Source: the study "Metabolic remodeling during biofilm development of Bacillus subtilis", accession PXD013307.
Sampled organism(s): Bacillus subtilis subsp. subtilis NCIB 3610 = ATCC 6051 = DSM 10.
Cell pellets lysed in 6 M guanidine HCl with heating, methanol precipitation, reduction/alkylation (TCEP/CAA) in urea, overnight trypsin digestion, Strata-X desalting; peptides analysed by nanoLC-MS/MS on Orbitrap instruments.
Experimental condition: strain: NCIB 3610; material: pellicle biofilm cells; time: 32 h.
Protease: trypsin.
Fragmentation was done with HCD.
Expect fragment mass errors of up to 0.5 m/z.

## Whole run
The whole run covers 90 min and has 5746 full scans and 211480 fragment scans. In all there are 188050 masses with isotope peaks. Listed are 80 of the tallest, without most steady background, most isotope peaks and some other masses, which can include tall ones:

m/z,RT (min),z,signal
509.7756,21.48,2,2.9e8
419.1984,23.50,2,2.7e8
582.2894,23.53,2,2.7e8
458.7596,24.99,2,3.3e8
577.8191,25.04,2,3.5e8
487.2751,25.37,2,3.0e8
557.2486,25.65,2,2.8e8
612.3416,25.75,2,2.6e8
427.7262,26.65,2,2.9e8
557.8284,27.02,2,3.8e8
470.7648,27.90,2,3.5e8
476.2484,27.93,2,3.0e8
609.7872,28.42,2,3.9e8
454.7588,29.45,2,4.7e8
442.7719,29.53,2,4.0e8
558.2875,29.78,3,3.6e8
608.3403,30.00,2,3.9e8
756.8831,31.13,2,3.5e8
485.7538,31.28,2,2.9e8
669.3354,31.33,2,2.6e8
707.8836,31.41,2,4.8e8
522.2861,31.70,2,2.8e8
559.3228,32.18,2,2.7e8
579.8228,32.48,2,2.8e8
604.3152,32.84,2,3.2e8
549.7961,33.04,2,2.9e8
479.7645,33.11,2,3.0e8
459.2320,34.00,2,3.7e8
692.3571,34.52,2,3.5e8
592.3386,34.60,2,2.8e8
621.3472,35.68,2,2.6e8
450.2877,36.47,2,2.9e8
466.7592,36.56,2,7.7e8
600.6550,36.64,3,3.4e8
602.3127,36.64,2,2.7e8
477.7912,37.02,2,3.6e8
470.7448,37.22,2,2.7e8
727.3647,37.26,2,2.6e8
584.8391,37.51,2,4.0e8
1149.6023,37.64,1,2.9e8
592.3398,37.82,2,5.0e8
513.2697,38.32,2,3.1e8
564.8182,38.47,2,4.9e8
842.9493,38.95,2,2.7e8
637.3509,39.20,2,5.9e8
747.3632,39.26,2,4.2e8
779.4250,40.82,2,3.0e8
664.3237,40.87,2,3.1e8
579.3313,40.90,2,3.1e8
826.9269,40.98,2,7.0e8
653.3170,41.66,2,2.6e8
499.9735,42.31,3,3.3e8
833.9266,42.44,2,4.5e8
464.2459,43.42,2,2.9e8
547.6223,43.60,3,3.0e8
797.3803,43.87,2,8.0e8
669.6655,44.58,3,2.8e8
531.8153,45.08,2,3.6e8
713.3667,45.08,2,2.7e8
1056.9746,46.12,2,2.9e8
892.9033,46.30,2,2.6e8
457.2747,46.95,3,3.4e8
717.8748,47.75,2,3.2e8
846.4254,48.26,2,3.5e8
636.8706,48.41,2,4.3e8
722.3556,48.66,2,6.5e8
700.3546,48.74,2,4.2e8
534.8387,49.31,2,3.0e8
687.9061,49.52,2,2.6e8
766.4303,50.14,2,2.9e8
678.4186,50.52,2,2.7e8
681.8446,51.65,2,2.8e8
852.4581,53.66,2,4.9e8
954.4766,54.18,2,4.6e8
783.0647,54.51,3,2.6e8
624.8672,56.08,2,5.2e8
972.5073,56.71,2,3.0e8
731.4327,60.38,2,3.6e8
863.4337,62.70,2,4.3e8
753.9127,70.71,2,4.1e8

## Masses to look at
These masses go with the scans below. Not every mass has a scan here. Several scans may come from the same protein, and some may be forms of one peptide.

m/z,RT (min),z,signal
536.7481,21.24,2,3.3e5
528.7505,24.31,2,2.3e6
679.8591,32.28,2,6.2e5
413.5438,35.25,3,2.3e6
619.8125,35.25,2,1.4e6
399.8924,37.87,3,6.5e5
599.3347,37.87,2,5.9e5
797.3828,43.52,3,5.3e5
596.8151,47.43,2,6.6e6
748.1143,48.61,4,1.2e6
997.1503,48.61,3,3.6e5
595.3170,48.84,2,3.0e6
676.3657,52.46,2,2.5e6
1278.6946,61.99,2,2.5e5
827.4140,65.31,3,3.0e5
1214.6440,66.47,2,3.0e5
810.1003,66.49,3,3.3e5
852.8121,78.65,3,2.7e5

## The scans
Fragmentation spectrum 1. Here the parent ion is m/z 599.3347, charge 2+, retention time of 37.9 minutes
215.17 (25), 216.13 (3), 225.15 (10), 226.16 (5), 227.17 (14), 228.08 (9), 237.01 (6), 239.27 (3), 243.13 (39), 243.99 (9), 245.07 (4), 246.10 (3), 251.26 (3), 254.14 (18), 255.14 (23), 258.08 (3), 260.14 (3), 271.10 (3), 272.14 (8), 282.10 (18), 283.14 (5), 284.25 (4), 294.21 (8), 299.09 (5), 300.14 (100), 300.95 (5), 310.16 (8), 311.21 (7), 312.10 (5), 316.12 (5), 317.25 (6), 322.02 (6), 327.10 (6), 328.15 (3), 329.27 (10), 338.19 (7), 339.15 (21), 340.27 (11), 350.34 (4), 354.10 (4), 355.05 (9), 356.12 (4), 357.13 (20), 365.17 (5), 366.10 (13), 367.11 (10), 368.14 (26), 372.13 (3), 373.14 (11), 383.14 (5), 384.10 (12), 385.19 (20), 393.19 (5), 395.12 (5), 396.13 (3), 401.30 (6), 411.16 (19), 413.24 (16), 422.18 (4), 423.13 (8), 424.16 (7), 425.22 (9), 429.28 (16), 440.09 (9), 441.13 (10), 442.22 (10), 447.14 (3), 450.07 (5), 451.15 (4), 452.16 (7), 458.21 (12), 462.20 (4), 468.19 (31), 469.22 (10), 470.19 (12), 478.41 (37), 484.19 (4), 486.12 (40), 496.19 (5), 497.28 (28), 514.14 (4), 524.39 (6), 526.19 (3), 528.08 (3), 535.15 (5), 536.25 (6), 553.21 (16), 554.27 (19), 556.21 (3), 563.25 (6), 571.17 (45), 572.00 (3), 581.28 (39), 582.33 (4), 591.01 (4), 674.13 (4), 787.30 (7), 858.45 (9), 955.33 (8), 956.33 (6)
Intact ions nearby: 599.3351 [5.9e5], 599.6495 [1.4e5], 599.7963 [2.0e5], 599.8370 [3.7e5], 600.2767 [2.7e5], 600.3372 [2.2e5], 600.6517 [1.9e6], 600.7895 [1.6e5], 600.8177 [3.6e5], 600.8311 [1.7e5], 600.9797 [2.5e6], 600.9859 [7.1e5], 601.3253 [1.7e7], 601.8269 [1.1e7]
Sequence: ELPALNLHYK
Assignment confidence: 98%
Lower-ranked matches: none found
Source protein: Plipastatin synthase subunit B (ppsB, P39846)
Assigned peaks:
b2: 243.13
y8^2: 478.41
a2: 215.17
b4: 411.16
y3-18: 429.28
b2-18: 225.15
y7: 858.45
y2: 310.16
b5: 524.39
b4-18: 393.19
a4: 383.14
y3: 447.14

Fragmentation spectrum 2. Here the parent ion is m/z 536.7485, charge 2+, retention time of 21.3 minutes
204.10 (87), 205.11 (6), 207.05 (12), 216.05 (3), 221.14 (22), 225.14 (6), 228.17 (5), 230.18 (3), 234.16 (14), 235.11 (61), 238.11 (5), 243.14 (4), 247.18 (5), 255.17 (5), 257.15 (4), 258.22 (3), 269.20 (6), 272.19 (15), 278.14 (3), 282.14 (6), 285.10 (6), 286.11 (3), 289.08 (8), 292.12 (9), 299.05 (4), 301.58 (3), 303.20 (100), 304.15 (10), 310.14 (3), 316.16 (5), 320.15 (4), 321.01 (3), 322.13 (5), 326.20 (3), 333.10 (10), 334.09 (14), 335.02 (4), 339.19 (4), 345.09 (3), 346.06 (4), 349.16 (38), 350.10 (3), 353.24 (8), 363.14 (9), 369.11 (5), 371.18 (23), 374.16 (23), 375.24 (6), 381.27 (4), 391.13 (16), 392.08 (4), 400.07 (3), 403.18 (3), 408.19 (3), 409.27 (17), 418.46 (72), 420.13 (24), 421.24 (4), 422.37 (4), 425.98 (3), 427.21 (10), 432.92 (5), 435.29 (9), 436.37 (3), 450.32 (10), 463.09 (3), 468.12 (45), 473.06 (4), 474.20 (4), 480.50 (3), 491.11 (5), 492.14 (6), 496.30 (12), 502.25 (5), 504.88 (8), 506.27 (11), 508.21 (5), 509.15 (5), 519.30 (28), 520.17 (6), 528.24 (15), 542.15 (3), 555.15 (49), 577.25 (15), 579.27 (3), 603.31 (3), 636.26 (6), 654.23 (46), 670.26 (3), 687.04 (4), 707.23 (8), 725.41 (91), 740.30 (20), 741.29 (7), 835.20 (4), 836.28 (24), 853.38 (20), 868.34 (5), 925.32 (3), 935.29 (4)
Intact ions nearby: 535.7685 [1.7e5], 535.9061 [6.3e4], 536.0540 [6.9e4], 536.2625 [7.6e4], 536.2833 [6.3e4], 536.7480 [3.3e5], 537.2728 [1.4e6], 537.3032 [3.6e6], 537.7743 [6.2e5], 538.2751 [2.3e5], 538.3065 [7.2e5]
Sequence: M(ox)GQYAAYPR
Assignment confidence: 90%
Lower-ranked matches: none found
Source protein: Plipastatin synthase subunit B (ppsB, P39846)
Assigned peaks:
y6: 740.30
y5: 577.25
y2: 272.19
b4: 496.30
y4: 506.27
b3: 333.10
y3: 435.29
y6+i: 741.29
b3-17: 316.16
y2-17: 255.17
y7: 868.34
y3+i: 436.37

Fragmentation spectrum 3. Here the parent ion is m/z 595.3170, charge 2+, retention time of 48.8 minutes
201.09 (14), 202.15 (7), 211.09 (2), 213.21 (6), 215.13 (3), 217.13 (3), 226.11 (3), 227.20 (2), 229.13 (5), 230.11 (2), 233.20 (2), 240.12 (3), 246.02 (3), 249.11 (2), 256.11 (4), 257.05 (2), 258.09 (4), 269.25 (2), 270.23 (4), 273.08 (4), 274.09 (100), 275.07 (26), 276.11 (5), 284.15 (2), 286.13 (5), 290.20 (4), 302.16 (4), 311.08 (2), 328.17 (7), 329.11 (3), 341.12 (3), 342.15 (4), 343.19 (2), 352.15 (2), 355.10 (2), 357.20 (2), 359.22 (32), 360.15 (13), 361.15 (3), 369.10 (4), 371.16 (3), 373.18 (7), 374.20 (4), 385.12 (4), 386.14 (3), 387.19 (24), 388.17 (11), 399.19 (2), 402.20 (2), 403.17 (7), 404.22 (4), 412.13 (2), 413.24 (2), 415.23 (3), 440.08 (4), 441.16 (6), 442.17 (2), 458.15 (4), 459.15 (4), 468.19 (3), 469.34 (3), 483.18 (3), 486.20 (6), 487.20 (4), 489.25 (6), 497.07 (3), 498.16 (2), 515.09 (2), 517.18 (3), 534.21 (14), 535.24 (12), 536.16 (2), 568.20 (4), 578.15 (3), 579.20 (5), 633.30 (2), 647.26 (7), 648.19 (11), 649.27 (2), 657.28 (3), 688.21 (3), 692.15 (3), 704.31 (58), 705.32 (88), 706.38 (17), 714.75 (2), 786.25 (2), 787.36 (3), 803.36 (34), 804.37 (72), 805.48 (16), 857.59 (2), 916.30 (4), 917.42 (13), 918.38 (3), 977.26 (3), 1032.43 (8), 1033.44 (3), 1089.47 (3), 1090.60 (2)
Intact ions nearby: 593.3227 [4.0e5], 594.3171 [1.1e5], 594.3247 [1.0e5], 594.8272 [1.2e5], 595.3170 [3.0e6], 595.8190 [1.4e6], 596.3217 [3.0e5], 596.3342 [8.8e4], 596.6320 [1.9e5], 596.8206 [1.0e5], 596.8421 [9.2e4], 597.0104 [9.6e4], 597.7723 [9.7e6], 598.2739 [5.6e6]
Sequence: TGDIVGLMLDR
Assignment confidence: 99%
Lower-ranked matches: none found
Source protein: Plipastatin synthase subunit B (ppsB, P39846)
Assigned peaks:
b3: 274.09
y6: 704.31
y7: 803.36
a4: 359.22
b4: 387.19
y4: 534.21
y3: 403.17
y5: 647.26
b5: 486.20
b4-18: 369.10
b3-18: 256.11
y2: 290.20
y2-17: 273.08
y3-18: 385.12
b5-18: 468.19
a3: 246.02
y4-17: 517.18
b8: 787.36

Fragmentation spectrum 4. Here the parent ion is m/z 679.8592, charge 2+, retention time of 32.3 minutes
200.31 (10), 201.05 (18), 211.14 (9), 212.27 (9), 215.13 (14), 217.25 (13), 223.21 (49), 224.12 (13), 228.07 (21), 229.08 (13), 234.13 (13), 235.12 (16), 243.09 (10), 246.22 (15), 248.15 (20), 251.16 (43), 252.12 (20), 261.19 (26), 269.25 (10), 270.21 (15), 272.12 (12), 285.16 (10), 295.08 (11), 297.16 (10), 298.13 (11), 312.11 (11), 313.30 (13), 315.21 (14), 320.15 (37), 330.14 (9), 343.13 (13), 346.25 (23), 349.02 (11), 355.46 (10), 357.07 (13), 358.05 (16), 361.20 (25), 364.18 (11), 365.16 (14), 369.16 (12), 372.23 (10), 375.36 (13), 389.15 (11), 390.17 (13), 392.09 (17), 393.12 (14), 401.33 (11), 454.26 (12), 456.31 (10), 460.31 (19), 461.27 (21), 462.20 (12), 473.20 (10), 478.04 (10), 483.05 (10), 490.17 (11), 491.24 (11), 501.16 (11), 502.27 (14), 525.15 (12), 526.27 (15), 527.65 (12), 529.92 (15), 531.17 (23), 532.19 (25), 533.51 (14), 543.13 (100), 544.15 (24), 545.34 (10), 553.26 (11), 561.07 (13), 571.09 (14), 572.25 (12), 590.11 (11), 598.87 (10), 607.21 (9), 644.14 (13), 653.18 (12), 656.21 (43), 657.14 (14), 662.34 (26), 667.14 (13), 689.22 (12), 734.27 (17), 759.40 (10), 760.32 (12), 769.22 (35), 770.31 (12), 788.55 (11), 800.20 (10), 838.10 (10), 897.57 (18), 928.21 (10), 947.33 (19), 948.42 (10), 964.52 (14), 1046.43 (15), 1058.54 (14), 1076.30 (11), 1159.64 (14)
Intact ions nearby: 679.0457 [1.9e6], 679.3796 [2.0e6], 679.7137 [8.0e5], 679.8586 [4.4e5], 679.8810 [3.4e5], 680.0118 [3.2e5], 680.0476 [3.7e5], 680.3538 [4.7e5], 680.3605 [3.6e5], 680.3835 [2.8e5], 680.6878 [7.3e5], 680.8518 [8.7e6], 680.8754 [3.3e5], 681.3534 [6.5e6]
Sequence: ISNM(ox)QLLPAAER
Assignment confidence: 99%
Lower-ranked matches: none found
Source protein: Plipastatin synthase subunit B (ppsB, P39846)
Assigned peaks:
y5: 543.13
y6: 656.21
y7: 769.22
y5+i: 544.15
b2: 201.05
y8: 897.57
b3: 315.21
y6+i: 657.14
y7+i: 770.31
b3-17: 298.13
b5: 590.11

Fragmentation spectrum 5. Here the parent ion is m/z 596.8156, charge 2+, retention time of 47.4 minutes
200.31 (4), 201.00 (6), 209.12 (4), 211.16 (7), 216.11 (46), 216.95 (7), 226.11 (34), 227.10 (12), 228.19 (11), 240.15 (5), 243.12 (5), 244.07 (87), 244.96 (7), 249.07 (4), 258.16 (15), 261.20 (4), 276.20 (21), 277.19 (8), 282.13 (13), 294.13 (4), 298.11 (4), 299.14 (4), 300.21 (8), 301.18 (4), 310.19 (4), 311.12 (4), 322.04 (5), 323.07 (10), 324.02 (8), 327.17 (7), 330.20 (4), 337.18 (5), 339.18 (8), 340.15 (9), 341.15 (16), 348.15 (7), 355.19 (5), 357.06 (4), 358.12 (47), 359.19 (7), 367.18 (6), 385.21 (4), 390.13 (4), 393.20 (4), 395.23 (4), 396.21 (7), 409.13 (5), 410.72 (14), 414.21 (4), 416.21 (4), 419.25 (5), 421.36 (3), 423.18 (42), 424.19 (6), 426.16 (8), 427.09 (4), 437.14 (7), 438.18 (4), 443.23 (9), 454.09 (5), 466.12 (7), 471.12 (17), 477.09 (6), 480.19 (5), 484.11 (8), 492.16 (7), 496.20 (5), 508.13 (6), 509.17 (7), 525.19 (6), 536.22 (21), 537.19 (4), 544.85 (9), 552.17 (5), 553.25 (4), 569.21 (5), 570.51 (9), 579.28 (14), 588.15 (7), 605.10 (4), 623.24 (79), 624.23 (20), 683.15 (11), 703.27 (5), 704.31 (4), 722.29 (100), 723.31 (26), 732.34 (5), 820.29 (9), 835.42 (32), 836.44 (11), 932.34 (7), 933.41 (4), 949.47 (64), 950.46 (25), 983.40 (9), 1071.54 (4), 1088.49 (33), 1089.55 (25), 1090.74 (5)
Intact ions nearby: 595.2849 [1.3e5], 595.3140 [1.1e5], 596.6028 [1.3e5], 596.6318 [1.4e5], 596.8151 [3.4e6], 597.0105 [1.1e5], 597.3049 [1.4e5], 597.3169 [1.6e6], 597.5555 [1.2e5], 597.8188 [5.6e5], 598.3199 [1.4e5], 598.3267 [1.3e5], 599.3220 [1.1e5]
Sequence: NENIVSLFEK
Assignment confidence: 99%
Lower-ranked matches: none found
Source protein: Plipastatin synthase subunit B (ppsB, P39846)
Assigned peaks:
y6: 722.29
b2: 244.07
y5: 623.24
y8: 949.47
b3: 358.12
a2: 216.11
y3: 423.18
b2-18: 226.11
y7: 835.42
y6+i: 723.31
y8+i: 950.46
y2: 276.20
y4: 536.22
y5+i: 624.23
b4: 471.12
b3-17: 341.15
y2-18: 258.16
y7+i: 836.44
b3-18: 340.15
a4: 443.23
b3+i: 359.19
y3+i: 424.19
b5-18: 552.17
b4-17: 454.09
y4+i: 537.19

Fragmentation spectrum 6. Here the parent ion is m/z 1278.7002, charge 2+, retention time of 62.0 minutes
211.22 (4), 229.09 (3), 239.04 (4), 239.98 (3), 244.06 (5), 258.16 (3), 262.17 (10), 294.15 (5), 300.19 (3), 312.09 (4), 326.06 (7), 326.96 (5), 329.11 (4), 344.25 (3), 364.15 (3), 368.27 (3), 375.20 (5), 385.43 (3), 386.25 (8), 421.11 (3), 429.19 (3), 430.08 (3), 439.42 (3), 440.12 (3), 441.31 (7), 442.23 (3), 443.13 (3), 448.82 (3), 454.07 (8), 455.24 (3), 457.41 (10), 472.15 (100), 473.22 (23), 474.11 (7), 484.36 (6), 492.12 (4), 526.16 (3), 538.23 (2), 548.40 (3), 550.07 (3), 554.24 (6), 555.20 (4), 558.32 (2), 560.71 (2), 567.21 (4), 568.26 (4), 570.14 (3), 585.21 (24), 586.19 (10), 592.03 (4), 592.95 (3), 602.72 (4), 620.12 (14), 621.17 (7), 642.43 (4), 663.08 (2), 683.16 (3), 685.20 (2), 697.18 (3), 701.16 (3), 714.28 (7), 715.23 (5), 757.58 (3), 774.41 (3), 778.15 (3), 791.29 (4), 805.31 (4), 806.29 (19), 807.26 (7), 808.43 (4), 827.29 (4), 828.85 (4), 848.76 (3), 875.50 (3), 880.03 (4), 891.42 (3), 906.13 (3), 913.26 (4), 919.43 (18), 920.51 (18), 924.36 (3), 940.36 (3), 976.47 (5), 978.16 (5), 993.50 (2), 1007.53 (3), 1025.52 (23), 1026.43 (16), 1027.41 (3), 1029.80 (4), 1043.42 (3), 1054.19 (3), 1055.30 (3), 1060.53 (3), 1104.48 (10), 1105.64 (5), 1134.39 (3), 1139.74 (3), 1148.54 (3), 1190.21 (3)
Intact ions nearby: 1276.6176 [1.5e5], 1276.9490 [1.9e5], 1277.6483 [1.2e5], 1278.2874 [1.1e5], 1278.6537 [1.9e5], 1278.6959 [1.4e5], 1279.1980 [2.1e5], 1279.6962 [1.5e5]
Sequence: KQEAYWLGQLGGSLPTLELPLDK
Assignment confidence: 90%
Lower-ranked matches: none found
Source protein: Plipastatin synthase subunit B (ppsB, P39846)
Assigned peaks:
y4: 472.15
y5: 585.21
y4+i: 473.22
y9: 1025.52
b6: 806.29
b7: 919.43
y9+i: 1026.43
b5: 620.12
y5+i: 586.19
y2: 262.17
b4: 457.41
b9: 1104.48
y4-18: 454.07
b3: 386.25
y6: 714.28
b5+i: 621.17
b6+i: 807.26
y3: 375.20
b8: 976.47
b9+i: 1105.64
y2-18: 244.06
b2-18: 239.04
y7: 827.29
a4: 429.19
y9-18: 1007.53
a7: 891.42
b4-17: 440.12
a2: 229.09

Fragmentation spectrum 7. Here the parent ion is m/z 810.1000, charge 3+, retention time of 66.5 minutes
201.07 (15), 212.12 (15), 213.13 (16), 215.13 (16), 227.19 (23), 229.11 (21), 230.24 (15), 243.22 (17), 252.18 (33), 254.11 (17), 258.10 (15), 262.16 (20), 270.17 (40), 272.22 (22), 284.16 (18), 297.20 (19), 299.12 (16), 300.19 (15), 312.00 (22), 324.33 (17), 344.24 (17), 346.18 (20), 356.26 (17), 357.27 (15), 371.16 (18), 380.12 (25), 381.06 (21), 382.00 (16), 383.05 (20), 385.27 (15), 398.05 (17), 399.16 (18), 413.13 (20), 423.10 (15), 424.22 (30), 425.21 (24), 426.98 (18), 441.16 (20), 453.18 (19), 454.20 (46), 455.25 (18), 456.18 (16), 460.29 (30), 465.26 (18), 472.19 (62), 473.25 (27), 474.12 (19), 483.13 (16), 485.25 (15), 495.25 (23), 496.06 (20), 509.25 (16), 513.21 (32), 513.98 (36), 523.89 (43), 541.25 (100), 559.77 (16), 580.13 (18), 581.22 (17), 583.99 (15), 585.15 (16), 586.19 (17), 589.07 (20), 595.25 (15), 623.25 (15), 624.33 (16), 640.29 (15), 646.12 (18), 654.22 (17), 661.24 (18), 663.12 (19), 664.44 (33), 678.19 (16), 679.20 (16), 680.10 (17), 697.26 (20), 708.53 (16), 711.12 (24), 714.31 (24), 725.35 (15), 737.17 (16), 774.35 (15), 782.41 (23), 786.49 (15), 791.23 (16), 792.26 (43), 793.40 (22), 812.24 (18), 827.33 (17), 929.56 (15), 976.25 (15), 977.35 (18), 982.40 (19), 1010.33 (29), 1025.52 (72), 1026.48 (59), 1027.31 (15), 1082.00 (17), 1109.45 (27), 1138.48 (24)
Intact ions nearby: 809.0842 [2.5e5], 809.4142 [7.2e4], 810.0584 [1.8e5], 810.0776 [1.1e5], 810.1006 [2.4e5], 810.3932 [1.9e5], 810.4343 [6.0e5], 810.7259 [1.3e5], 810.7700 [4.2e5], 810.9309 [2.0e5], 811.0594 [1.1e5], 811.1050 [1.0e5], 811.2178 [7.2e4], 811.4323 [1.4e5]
Compared with scan 6, this peptide measures about 128.11 Da lighter. Shared peaks include that scan's y2, y4, y5, y6, y7 and y9. Shifted by that mass: scan 6's b3 to 258.10 (b2 here), b6 to 678.19 (b5 here), b9 to 976.25 (b8 here).
Sequence: QEAYWLGQLGGSLPTLELPLDK
Assignment confidence: 99%
Lower-ranked matches: none found
Source protein: Plipastatin synthase subunit B (ppsB, P39846)
Assigned peaks:
y9: 1025.52
y4: 472.19
y9+i: 1026.48
b15-18^2: 792.26
y9^2: 513.21
y4+i: 473.25
y6: 714.31
y10: 1138.48
y2: 262.16
y7: 827.33
b6 or y15^2: 791.23
b5: 678.19
y5: 585.15
b8: 976.25
b2: 258.10

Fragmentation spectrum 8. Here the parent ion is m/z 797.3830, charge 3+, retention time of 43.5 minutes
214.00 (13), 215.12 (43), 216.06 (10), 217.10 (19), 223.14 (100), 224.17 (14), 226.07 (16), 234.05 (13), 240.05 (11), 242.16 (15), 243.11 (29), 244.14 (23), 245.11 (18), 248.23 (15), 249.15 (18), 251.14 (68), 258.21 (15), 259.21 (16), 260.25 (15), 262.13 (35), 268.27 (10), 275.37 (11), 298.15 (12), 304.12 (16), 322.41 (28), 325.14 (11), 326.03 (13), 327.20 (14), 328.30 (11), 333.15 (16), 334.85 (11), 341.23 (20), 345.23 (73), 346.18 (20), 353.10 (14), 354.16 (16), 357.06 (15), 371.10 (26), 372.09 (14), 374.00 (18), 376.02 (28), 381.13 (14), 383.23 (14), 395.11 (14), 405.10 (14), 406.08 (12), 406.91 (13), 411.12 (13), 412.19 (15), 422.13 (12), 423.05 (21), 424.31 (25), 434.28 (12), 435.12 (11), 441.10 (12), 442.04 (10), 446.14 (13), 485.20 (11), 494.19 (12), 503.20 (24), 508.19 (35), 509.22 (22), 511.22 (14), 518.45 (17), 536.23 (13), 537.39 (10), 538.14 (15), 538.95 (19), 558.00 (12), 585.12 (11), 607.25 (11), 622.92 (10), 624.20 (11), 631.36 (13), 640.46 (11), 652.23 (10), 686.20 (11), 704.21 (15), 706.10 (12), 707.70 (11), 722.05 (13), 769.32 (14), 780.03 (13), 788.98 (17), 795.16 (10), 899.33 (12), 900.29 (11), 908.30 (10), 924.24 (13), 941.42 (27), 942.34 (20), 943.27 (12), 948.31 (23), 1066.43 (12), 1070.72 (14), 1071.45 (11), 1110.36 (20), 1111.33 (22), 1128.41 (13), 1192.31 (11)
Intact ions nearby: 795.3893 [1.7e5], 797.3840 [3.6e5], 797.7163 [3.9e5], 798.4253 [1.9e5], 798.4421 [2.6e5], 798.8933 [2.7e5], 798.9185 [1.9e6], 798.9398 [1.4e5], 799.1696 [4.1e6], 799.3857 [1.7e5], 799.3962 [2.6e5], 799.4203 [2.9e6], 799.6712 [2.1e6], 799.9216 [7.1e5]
Sequence: HLALTAYEHQDYPFEELADK
Assignment confidence: 99%
Lower-ranked matches: none found
Source protein: Plipastatin synthase subunit B (ppsB, P39846)
Assigned peaks:
a2: 223.14
b2: 251.14
y2: 262.13
y8: 948.31
y9: 1111.33
b3-18 or b6^2: 304.12
y3: 333.15
y6: 704.21
y18^2: 1070.72
y4: 446.14
b5: 536.23
b12^2: 722.05
b8 or b15-18^2: 899.33
b6: 607.25
b11^2: 640.46

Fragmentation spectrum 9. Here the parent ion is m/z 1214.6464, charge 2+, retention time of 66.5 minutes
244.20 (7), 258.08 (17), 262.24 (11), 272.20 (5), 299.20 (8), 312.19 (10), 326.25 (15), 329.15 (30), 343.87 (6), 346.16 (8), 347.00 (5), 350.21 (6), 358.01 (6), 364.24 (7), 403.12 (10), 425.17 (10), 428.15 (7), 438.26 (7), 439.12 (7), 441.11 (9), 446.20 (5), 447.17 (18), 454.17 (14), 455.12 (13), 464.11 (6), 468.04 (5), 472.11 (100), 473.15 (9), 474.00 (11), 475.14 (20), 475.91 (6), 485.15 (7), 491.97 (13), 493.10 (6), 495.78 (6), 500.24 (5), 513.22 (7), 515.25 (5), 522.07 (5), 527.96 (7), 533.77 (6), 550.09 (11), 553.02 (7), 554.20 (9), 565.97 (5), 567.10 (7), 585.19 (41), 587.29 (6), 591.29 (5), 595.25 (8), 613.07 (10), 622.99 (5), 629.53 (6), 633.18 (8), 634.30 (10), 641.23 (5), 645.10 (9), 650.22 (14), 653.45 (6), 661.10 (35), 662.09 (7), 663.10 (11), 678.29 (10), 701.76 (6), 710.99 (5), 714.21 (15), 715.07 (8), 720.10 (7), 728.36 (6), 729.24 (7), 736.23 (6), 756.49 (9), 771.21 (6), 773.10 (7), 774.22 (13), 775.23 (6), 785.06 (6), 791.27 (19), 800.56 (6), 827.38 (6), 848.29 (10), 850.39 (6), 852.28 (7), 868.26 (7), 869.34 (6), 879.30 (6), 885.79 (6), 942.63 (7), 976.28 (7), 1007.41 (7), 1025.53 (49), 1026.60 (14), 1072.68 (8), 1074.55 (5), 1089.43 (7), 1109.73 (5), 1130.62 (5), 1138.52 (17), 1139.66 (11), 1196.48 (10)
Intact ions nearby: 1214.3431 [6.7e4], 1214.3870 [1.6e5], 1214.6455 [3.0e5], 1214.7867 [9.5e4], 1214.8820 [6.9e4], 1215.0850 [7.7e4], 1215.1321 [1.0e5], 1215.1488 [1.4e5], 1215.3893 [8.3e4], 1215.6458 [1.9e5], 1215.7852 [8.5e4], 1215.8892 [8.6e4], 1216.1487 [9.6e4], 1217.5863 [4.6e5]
Same neutral mass as scan 7, in a different charge state and at about the same time. Recurring here: scan 7's b8, y2, y4, y5, y6, y7, y9 and y10.
Sequence: QEAYWLGQLGGSLPTLELPLDK
Assignment confidence: 99%
Lower-ranked matches: none found
Source protein: Plipastatin synthase subunit B (ppsB, P39846)
Assigned peaks:
y4: 472.11
y9: 1025.53
y5: 585.19
b5-17: 661.10
b3: 329.15
b4-17: 475.14
b6: 791.27
b2: 258.08
y10: 1138.52
y6: 714.21
y9+i: 1026.60
y4-18: 454.17
a5: 650.22
b6-17: 774.22
b4: 491.97
y2: 262.24
b4-18: 474.00
y10+i: 1139.66
b3-17: 312.19
b7: 848.29
b5: 678.29
y4+i: 473.15
y6+i: 715.07
b5-17+i: 662.09
b8: 976.28
b9: 1089.43
b6-18: 773.10
y7: 827.38
b6-17+i: 775.23
a4: 464.11
b4+i: 493.10

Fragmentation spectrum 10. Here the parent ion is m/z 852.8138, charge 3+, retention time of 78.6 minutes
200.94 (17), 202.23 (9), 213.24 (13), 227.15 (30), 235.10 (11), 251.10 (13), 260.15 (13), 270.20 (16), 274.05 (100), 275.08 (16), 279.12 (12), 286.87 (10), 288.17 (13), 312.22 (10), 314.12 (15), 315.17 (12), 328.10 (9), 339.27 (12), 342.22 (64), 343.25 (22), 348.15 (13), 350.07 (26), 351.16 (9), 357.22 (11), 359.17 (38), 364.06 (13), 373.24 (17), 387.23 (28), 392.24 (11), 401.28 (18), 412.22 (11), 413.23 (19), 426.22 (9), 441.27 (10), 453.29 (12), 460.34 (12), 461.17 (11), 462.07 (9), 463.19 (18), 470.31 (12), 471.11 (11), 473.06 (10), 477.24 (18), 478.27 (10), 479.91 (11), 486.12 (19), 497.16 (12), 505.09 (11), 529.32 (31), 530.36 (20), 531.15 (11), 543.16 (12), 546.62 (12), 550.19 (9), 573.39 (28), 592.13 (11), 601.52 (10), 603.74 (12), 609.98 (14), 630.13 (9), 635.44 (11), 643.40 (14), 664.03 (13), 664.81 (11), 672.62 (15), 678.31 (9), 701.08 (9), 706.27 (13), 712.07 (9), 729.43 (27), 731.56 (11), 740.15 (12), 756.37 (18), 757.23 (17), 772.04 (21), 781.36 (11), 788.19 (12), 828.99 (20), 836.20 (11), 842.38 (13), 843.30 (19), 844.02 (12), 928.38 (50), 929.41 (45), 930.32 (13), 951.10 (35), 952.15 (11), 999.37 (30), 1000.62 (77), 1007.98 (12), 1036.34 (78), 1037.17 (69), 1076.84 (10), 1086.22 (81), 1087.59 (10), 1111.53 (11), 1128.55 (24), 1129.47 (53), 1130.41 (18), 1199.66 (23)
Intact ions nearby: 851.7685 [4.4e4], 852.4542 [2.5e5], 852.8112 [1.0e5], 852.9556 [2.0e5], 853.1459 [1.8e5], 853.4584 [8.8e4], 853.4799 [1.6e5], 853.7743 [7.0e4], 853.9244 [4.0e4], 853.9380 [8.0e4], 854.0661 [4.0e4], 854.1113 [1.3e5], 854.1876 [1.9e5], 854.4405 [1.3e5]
Against scan 3, this peptide measures about 1366.80 Da heavier. The peaks in common include scan 3's b3, b4 and b5.
Sequence: TGDIVGLMLDRSPDMIIGVLSILK
Assignment confidence: 99%
Lower-ranked matches: none found
Source protein: Plipastatin synthase subunit B (ppsB, P39846)
Assigned peaks:
b3: 274.05
y19^2: 1036.34
a4: 359.17
y17^2: 951.10
y5: 573.39
b4: 387.23
y7: 729.43
y22^2: 1199.66
y15^2: 828.99
b5: 486.12
y3: 373.24
y2: 260.15
b6: 543.16
y4: 460.34
b13^2: 678.31

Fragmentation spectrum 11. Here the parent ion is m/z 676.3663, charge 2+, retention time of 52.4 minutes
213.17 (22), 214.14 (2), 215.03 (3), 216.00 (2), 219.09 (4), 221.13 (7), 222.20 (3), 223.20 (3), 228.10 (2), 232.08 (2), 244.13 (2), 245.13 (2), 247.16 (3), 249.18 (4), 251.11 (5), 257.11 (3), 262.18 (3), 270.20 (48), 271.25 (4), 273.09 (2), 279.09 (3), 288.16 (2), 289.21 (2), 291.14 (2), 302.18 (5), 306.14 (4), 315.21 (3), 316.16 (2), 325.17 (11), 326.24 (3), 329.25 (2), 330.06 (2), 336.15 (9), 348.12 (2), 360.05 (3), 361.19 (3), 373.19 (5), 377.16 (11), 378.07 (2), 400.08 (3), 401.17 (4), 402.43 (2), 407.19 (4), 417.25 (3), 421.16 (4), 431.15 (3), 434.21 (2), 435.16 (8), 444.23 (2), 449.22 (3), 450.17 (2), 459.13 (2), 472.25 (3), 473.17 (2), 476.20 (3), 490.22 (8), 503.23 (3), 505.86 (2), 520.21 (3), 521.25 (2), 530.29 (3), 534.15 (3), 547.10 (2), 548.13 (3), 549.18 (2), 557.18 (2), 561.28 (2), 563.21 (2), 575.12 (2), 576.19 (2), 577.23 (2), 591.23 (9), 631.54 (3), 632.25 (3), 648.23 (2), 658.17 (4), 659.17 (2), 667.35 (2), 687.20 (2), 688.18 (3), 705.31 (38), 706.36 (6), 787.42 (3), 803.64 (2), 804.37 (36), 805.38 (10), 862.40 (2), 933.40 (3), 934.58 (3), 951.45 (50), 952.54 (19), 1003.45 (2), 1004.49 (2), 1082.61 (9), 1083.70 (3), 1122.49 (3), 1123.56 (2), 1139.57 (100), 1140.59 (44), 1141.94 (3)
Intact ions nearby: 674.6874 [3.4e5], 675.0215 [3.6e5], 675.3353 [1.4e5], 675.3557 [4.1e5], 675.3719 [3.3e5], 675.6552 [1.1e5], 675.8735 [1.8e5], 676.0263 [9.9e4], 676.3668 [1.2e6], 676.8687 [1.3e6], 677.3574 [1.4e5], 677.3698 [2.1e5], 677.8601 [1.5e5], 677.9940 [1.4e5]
Sequence: VIGMFVNTLAMR
Assignment confidence: 99%
Lower-ranked matches: none found
Source protein: Plipastatin synthase subunit B (ppsB, P39846)
Assigned peaks:
y10: 1139.57
y8: 951.45
b3: 270.20
y10+i: 1140.59
y6: 705.31
y7: 804.37
b2: 213.17
y8+i: 952.54
y3: 377.16
y7+i: 805.38
y5: 591.23
y9: 1082.61
y4: 490.22
y6+i: 706.36
a4: 373.19
b4: 401.17
y2: 306.14
a5: 520.21
y4-18: 472.25
y9+i: 1083.70
y10-17: 1122.49
b5-18: 530.29
y7-17: 787.42
y3+i: 378.07
y10-17+i: 1123.56
b8: 862.40

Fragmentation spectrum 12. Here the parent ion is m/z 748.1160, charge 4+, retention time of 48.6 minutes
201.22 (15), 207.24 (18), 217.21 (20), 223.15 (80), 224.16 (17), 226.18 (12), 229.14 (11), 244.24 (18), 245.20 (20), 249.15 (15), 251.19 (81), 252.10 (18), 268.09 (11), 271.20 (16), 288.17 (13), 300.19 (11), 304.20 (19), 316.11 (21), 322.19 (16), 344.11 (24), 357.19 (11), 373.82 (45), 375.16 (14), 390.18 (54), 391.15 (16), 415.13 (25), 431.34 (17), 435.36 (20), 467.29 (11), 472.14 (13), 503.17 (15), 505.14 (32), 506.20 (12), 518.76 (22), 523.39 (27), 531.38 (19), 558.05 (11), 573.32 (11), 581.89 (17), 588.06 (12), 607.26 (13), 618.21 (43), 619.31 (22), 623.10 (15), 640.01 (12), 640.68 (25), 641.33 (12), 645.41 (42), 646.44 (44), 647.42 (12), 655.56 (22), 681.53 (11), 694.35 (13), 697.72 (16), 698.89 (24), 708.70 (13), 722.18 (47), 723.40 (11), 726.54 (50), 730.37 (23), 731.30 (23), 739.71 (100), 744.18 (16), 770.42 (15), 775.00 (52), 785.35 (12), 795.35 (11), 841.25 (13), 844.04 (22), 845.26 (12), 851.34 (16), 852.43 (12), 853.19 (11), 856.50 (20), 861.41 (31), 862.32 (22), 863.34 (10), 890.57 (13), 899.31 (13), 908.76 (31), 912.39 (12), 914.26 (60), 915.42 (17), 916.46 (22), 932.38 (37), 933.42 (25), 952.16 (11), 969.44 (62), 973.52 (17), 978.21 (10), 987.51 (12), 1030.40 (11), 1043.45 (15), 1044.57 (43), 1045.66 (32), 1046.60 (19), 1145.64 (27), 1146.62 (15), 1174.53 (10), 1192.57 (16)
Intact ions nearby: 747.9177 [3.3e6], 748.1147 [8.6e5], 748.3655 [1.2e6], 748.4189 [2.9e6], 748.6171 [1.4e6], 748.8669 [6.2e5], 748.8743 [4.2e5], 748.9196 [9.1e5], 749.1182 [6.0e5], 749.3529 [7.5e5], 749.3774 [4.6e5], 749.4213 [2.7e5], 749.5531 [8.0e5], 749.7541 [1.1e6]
Against scan 8, this peptide measures about 599.31 Da heavier. Recurring here: that scan's b2, b6 and b12^2. Shifted by that mass: scan 8's y2 to 861.41 (y7 here), y3 to 932.38 (y8 here).
Sequence: HLALTAYEHQDYPFEELADKLDTNR
Assignment confidence: 99%
Lower-ranked matches: none found
Source protein: Plipastatin synthase subunit B (ppsB, P39846)
Assigned peaks:
b2: 251.19
a2: 223.15
y3: 390.18
b12^2: 722.18
y6^2: 373.82
y5: 618.21
y8: 932.38
y4: 505.14
b15^2: 908.76
y7: 861.41
y8+i: 933.42
y5+i: 619.31
b9^2: 518.76
b14^2: 844.04
y7+i: 862.32
b4: 435.36
b6^2 or b3-18: 304.20
b3: 322.19
y3+i: 391.15
b7 or b13^2: 770.42
b8 or b15-18^2: 899.31
b6: 607.26
y4+i: 506.20
y10: 1174.53

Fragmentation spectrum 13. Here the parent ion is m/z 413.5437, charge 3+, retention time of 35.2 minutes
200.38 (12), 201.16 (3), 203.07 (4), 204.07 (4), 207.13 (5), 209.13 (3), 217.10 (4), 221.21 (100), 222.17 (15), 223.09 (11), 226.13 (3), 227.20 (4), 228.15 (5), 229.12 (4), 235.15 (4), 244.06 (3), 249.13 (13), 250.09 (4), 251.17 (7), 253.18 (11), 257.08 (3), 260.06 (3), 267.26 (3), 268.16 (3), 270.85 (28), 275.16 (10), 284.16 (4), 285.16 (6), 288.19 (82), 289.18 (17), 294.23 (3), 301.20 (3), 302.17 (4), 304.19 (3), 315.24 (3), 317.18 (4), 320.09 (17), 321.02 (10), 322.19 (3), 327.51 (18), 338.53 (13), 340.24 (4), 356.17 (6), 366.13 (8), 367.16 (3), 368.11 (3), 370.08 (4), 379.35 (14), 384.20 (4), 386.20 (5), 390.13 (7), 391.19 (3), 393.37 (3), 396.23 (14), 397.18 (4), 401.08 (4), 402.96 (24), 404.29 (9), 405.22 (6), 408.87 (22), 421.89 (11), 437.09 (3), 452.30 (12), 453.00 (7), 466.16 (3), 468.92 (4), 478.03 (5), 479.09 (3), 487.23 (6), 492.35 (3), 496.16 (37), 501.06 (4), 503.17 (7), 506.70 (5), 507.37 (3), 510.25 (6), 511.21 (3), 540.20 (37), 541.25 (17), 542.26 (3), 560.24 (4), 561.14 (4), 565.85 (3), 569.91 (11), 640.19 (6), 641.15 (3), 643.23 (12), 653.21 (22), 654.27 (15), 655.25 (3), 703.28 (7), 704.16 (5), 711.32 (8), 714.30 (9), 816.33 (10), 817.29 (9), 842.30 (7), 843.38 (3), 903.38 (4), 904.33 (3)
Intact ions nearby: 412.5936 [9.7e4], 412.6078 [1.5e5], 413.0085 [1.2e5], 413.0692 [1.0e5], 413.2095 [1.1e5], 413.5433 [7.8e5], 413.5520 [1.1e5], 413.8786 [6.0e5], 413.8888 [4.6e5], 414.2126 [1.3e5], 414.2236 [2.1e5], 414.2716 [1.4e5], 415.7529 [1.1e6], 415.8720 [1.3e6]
Sequence: TFSSYLHDIR
Assignment confidence: 99%
Lower-ranked matches: none found
Source protein: Plipastatin synthase subunit B (ppsB, P39846)
Assigned peaks:
a2: 221.21
y2: 288.19
y8^2: 496.16
y4: 540.20
y4^2: 270.85
y3: 402.96
y5: 653.21
y6^2: 408.87
y5^2: 327.51
y4+i: 541.25
b2: 249.13
y7^2: 452.30
y6: 816.33
y7: 903.38
y7+i: 904.33

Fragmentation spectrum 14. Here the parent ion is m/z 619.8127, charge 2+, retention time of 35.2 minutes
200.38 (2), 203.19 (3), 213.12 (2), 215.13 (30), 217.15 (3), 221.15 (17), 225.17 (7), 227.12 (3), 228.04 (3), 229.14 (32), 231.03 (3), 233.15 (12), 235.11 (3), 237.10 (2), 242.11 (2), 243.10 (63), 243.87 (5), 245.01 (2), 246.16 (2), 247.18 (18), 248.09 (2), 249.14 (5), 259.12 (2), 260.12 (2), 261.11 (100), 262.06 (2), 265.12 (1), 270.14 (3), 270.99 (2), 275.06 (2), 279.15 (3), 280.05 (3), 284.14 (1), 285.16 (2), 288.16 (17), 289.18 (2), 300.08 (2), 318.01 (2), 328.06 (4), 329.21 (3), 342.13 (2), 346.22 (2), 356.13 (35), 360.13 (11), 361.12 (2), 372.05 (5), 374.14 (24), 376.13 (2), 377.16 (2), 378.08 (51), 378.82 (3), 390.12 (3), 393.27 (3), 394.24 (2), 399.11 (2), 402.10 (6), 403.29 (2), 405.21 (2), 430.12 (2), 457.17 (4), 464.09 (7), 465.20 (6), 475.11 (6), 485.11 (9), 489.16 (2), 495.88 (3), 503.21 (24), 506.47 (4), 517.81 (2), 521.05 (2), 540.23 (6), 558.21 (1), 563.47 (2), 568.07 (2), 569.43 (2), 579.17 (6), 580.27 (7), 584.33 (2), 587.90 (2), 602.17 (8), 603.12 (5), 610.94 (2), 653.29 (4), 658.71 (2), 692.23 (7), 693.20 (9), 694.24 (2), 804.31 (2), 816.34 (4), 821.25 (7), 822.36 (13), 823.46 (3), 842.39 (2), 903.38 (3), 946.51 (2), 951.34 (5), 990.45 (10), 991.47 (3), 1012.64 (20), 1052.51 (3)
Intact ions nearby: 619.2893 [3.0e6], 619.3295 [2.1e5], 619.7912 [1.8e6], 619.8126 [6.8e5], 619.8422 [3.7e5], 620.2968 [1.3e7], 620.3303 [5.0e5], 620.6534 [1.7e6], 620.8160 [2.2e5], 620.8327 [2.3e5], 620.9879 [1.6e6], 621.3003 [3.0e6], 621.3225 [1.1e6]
Same neutral mass as scan 13, at another charge and at about the same time. Recurring here: scan 13's b2, y2, y4, y5, y6 and y7.
Sequence: TFSSYLHDIR
Assignment confidence: 90%
Lower-ranked matches: none found
Source protein: Plipastatin synthase subunit B (ppsB, P39846)
Assigned peaks:
y2: 288.16
a2: 221.15
y8: 990.45
y4: 540.23
b8: 951.34
b2: 249.14
y5: 653.29
y6: 816.34
y8+i: 991.47
b2-18: 231.03
y7: 903.38

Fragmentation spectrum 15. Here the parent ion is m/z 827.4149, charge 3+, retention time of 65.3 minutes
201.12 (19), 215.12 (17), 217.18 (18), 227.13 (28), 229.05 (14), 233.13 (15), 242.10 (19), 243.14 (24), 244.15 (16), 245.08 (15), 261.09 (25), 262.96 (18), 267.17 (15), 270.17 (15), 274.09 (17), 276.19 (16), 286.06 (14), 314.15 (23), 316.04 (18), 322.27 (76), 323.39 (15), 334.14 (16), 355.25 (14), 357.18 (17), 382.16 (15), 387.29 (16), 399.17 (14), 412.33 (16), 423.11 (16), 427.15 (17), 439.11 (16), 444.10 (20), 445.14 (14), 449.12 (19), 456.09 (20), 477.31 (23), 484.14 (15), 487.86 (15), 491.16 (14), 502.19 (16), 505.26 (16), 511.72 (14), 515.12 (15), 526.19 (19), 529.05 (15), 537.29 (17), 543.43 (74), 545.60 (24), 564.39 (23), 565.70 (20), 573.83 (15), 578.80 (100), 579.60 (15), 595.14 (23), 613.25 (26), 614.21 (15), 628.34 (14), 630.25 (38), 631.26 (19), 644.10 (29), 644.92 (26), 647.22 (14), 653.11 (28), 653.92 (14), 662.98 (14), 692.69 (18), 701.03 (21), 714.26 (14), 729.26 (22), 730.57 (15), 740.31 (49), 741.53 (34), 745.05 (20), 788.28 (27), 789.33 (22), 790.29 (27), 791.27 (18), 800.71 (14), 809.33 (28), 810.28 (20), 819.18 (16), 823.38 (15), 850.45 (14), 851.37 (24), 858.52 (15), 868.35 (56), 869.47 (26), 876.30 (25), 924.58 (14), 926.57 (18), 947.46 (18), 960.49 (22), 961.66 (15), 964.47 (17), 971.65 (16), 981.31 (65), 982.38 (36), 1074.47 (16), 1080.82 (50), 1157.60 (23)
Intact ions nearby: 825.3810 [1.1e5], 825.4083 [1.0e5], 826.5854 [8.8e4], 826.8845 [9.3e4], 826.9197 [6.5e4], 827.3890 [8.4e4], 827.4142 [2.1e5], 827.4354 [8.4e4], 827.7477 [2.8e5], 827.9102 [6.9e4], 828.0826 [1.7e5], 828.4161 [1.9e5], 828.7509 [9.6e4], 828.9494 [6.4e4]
Sequence: EVNRNPLFDAMLVLQSSEDFR
Assignment confidence: 99%
Lower-ranked matches: none found
Source protein: Plipastatin synthase subunit B (ppsB, P39846)
Assigned peaks:
b10^2: 578.80
y2: 322.27
b9^2: 543.43
y8: 981.31
y7: 868.35
y9: 1080.82
y6: 740.31
y8+i: 982.38
y5: 653.11
y7+i: 869.47
b5: 613.25
b12^2: 701.03
a2: 201.12
b7^2: 412.33
b7: 823.38
b2: 229.05
y11^2: 662.98
y5+i: 653.92

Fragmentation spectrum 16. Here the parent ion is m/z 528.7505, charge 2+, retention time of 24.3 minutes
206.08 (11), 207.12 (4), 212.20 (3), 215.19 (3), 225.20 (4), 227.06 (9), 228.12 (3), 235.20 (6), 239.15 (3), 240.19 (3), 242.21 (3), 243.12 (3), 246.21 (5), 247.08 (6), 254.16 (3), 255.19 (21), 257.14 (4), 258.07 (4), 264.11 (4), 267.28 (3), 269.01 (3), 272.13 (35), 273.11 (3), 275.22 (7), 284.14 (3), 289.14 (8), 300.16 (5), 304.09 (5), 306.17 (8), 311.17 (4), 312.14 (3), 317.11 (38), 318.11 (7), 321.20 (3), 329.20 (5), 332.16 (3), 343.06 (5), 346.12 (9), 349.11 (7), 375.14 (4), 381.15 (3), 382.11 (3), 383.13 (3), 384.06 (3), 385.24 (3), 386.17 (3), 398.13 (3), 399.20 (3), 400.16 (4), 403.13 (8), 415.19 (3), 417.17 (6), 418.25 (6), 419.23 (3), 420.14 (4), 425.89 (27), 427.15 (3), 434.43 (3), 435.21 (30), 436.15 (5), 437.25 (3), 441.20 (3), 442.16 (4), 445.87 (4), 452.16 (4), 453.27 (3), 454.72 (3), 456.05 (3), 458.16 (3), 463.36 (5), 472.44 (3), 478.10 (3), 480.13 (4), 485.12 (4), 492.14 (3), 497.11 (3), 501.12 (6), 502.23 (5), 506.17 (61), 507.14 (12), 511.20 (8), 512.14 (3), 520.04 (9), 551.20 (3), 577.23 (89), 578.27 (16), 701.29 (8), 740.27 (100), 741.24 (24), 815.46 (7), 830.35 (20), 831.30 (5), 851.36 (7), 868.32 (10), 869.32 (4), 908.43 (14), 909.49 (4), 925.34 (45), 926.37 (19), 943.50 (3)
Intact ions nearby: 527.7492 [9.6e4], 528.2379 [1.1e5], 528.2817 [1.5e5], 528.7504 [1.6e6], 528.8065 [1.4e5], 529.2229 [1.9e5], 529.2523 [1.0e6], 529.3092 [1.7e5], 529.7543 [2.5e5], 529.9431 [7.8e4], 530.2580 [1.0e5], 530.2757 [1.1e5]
Relative to scan 2, this peptide measures about 16.00 Da lighter. The peaks in common include that scan's y2, y3, y4, y5, y6 and y7. Shifted by that mass: scan 2's b3 to 317.11, b4 to 480.13.
Sequence: MGQYAAYPR
Assignment confidence: 99%
Lower-ranked matches: none found
Source protein: Plipastatin synthase subunit B (ppsB, P39846)
Assigned peaks:
y6: 740.27
y5: 577.23
y4: 506.17
y8: 925.34
b3: 317.11
y2: 272.13
y3: 435.21
y6+i: 741.24
y8+i: 926.37
y5+i: 578.27
y8-17: 908.43
y4+i: 507.14
y7: 868.32
a3 or y5^2: 289.14
y7-17: 851.36
y3-18: 417.17
y3+i: 436.15
b4: 480.13
y7+i: 869.32
y8-17+i: 909.49
b5: 551.20

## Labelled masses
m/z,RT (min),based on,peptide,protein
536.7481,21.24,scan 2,M(ox)GQYAAYPR,ppsB
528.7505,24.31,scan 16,MGQYAAYPR,ppsB
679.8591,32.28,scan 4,ISNM(ox)QLLPAAER,ppsB
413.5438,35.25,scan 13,TFSSYLHDIR,ppsB
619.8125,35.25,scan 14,TFSSYLHDIR,ppsB
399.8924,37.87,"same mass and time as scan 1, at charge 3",ELPALNLHYK,ppsB
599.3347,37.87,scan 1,ELPALNLHYK,ppsB
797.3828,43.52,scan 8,HLALTAYEHQDYPFEELADK,ppsB
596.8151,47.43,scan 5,NENIVSLFEK,ppsB
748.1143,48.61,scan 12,HLALTAYEHQDYPFEELADKLDTNR,ppsB
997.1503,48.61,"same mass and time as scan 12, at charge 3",HLALTAYEHQDYPFEELADKLDTNR,ppsB
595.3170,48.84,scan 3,TGDIVGLMLDR,ppsB
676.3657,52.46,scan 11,VIGMFVNTLAMR,ppsB
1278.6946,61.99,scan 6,KQEAYWLGQLGGSLPTLELPLDK,ppsB
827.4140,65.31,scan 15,EVNRNPLFDAMLVLQSSEDFR,ppsB
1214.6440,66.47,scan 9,QEAYWLGQLGGSLPTLELPLDK,ppsB
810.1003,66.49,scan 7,QEAYWLGQLGGSLPTLELPLDK,ppsB
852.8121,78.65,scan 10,TGDIVGLMLDRSPDMIIGVLSILK,ppsB

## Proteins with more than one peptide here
- Scans 1, 2, 3, 4, 5, 6, 7, 8, 9, 10, 11, 12, 13, 14, 15 and 16: 13 peptides of Plipastatin synthase subunit B (ppsB, P39846). These scans cover residues 1205-1214, 1231-1253, 1327-1338, 1346-1401, 1472-1483, 1490-1508 and 1549-1572 of its 2560 residues.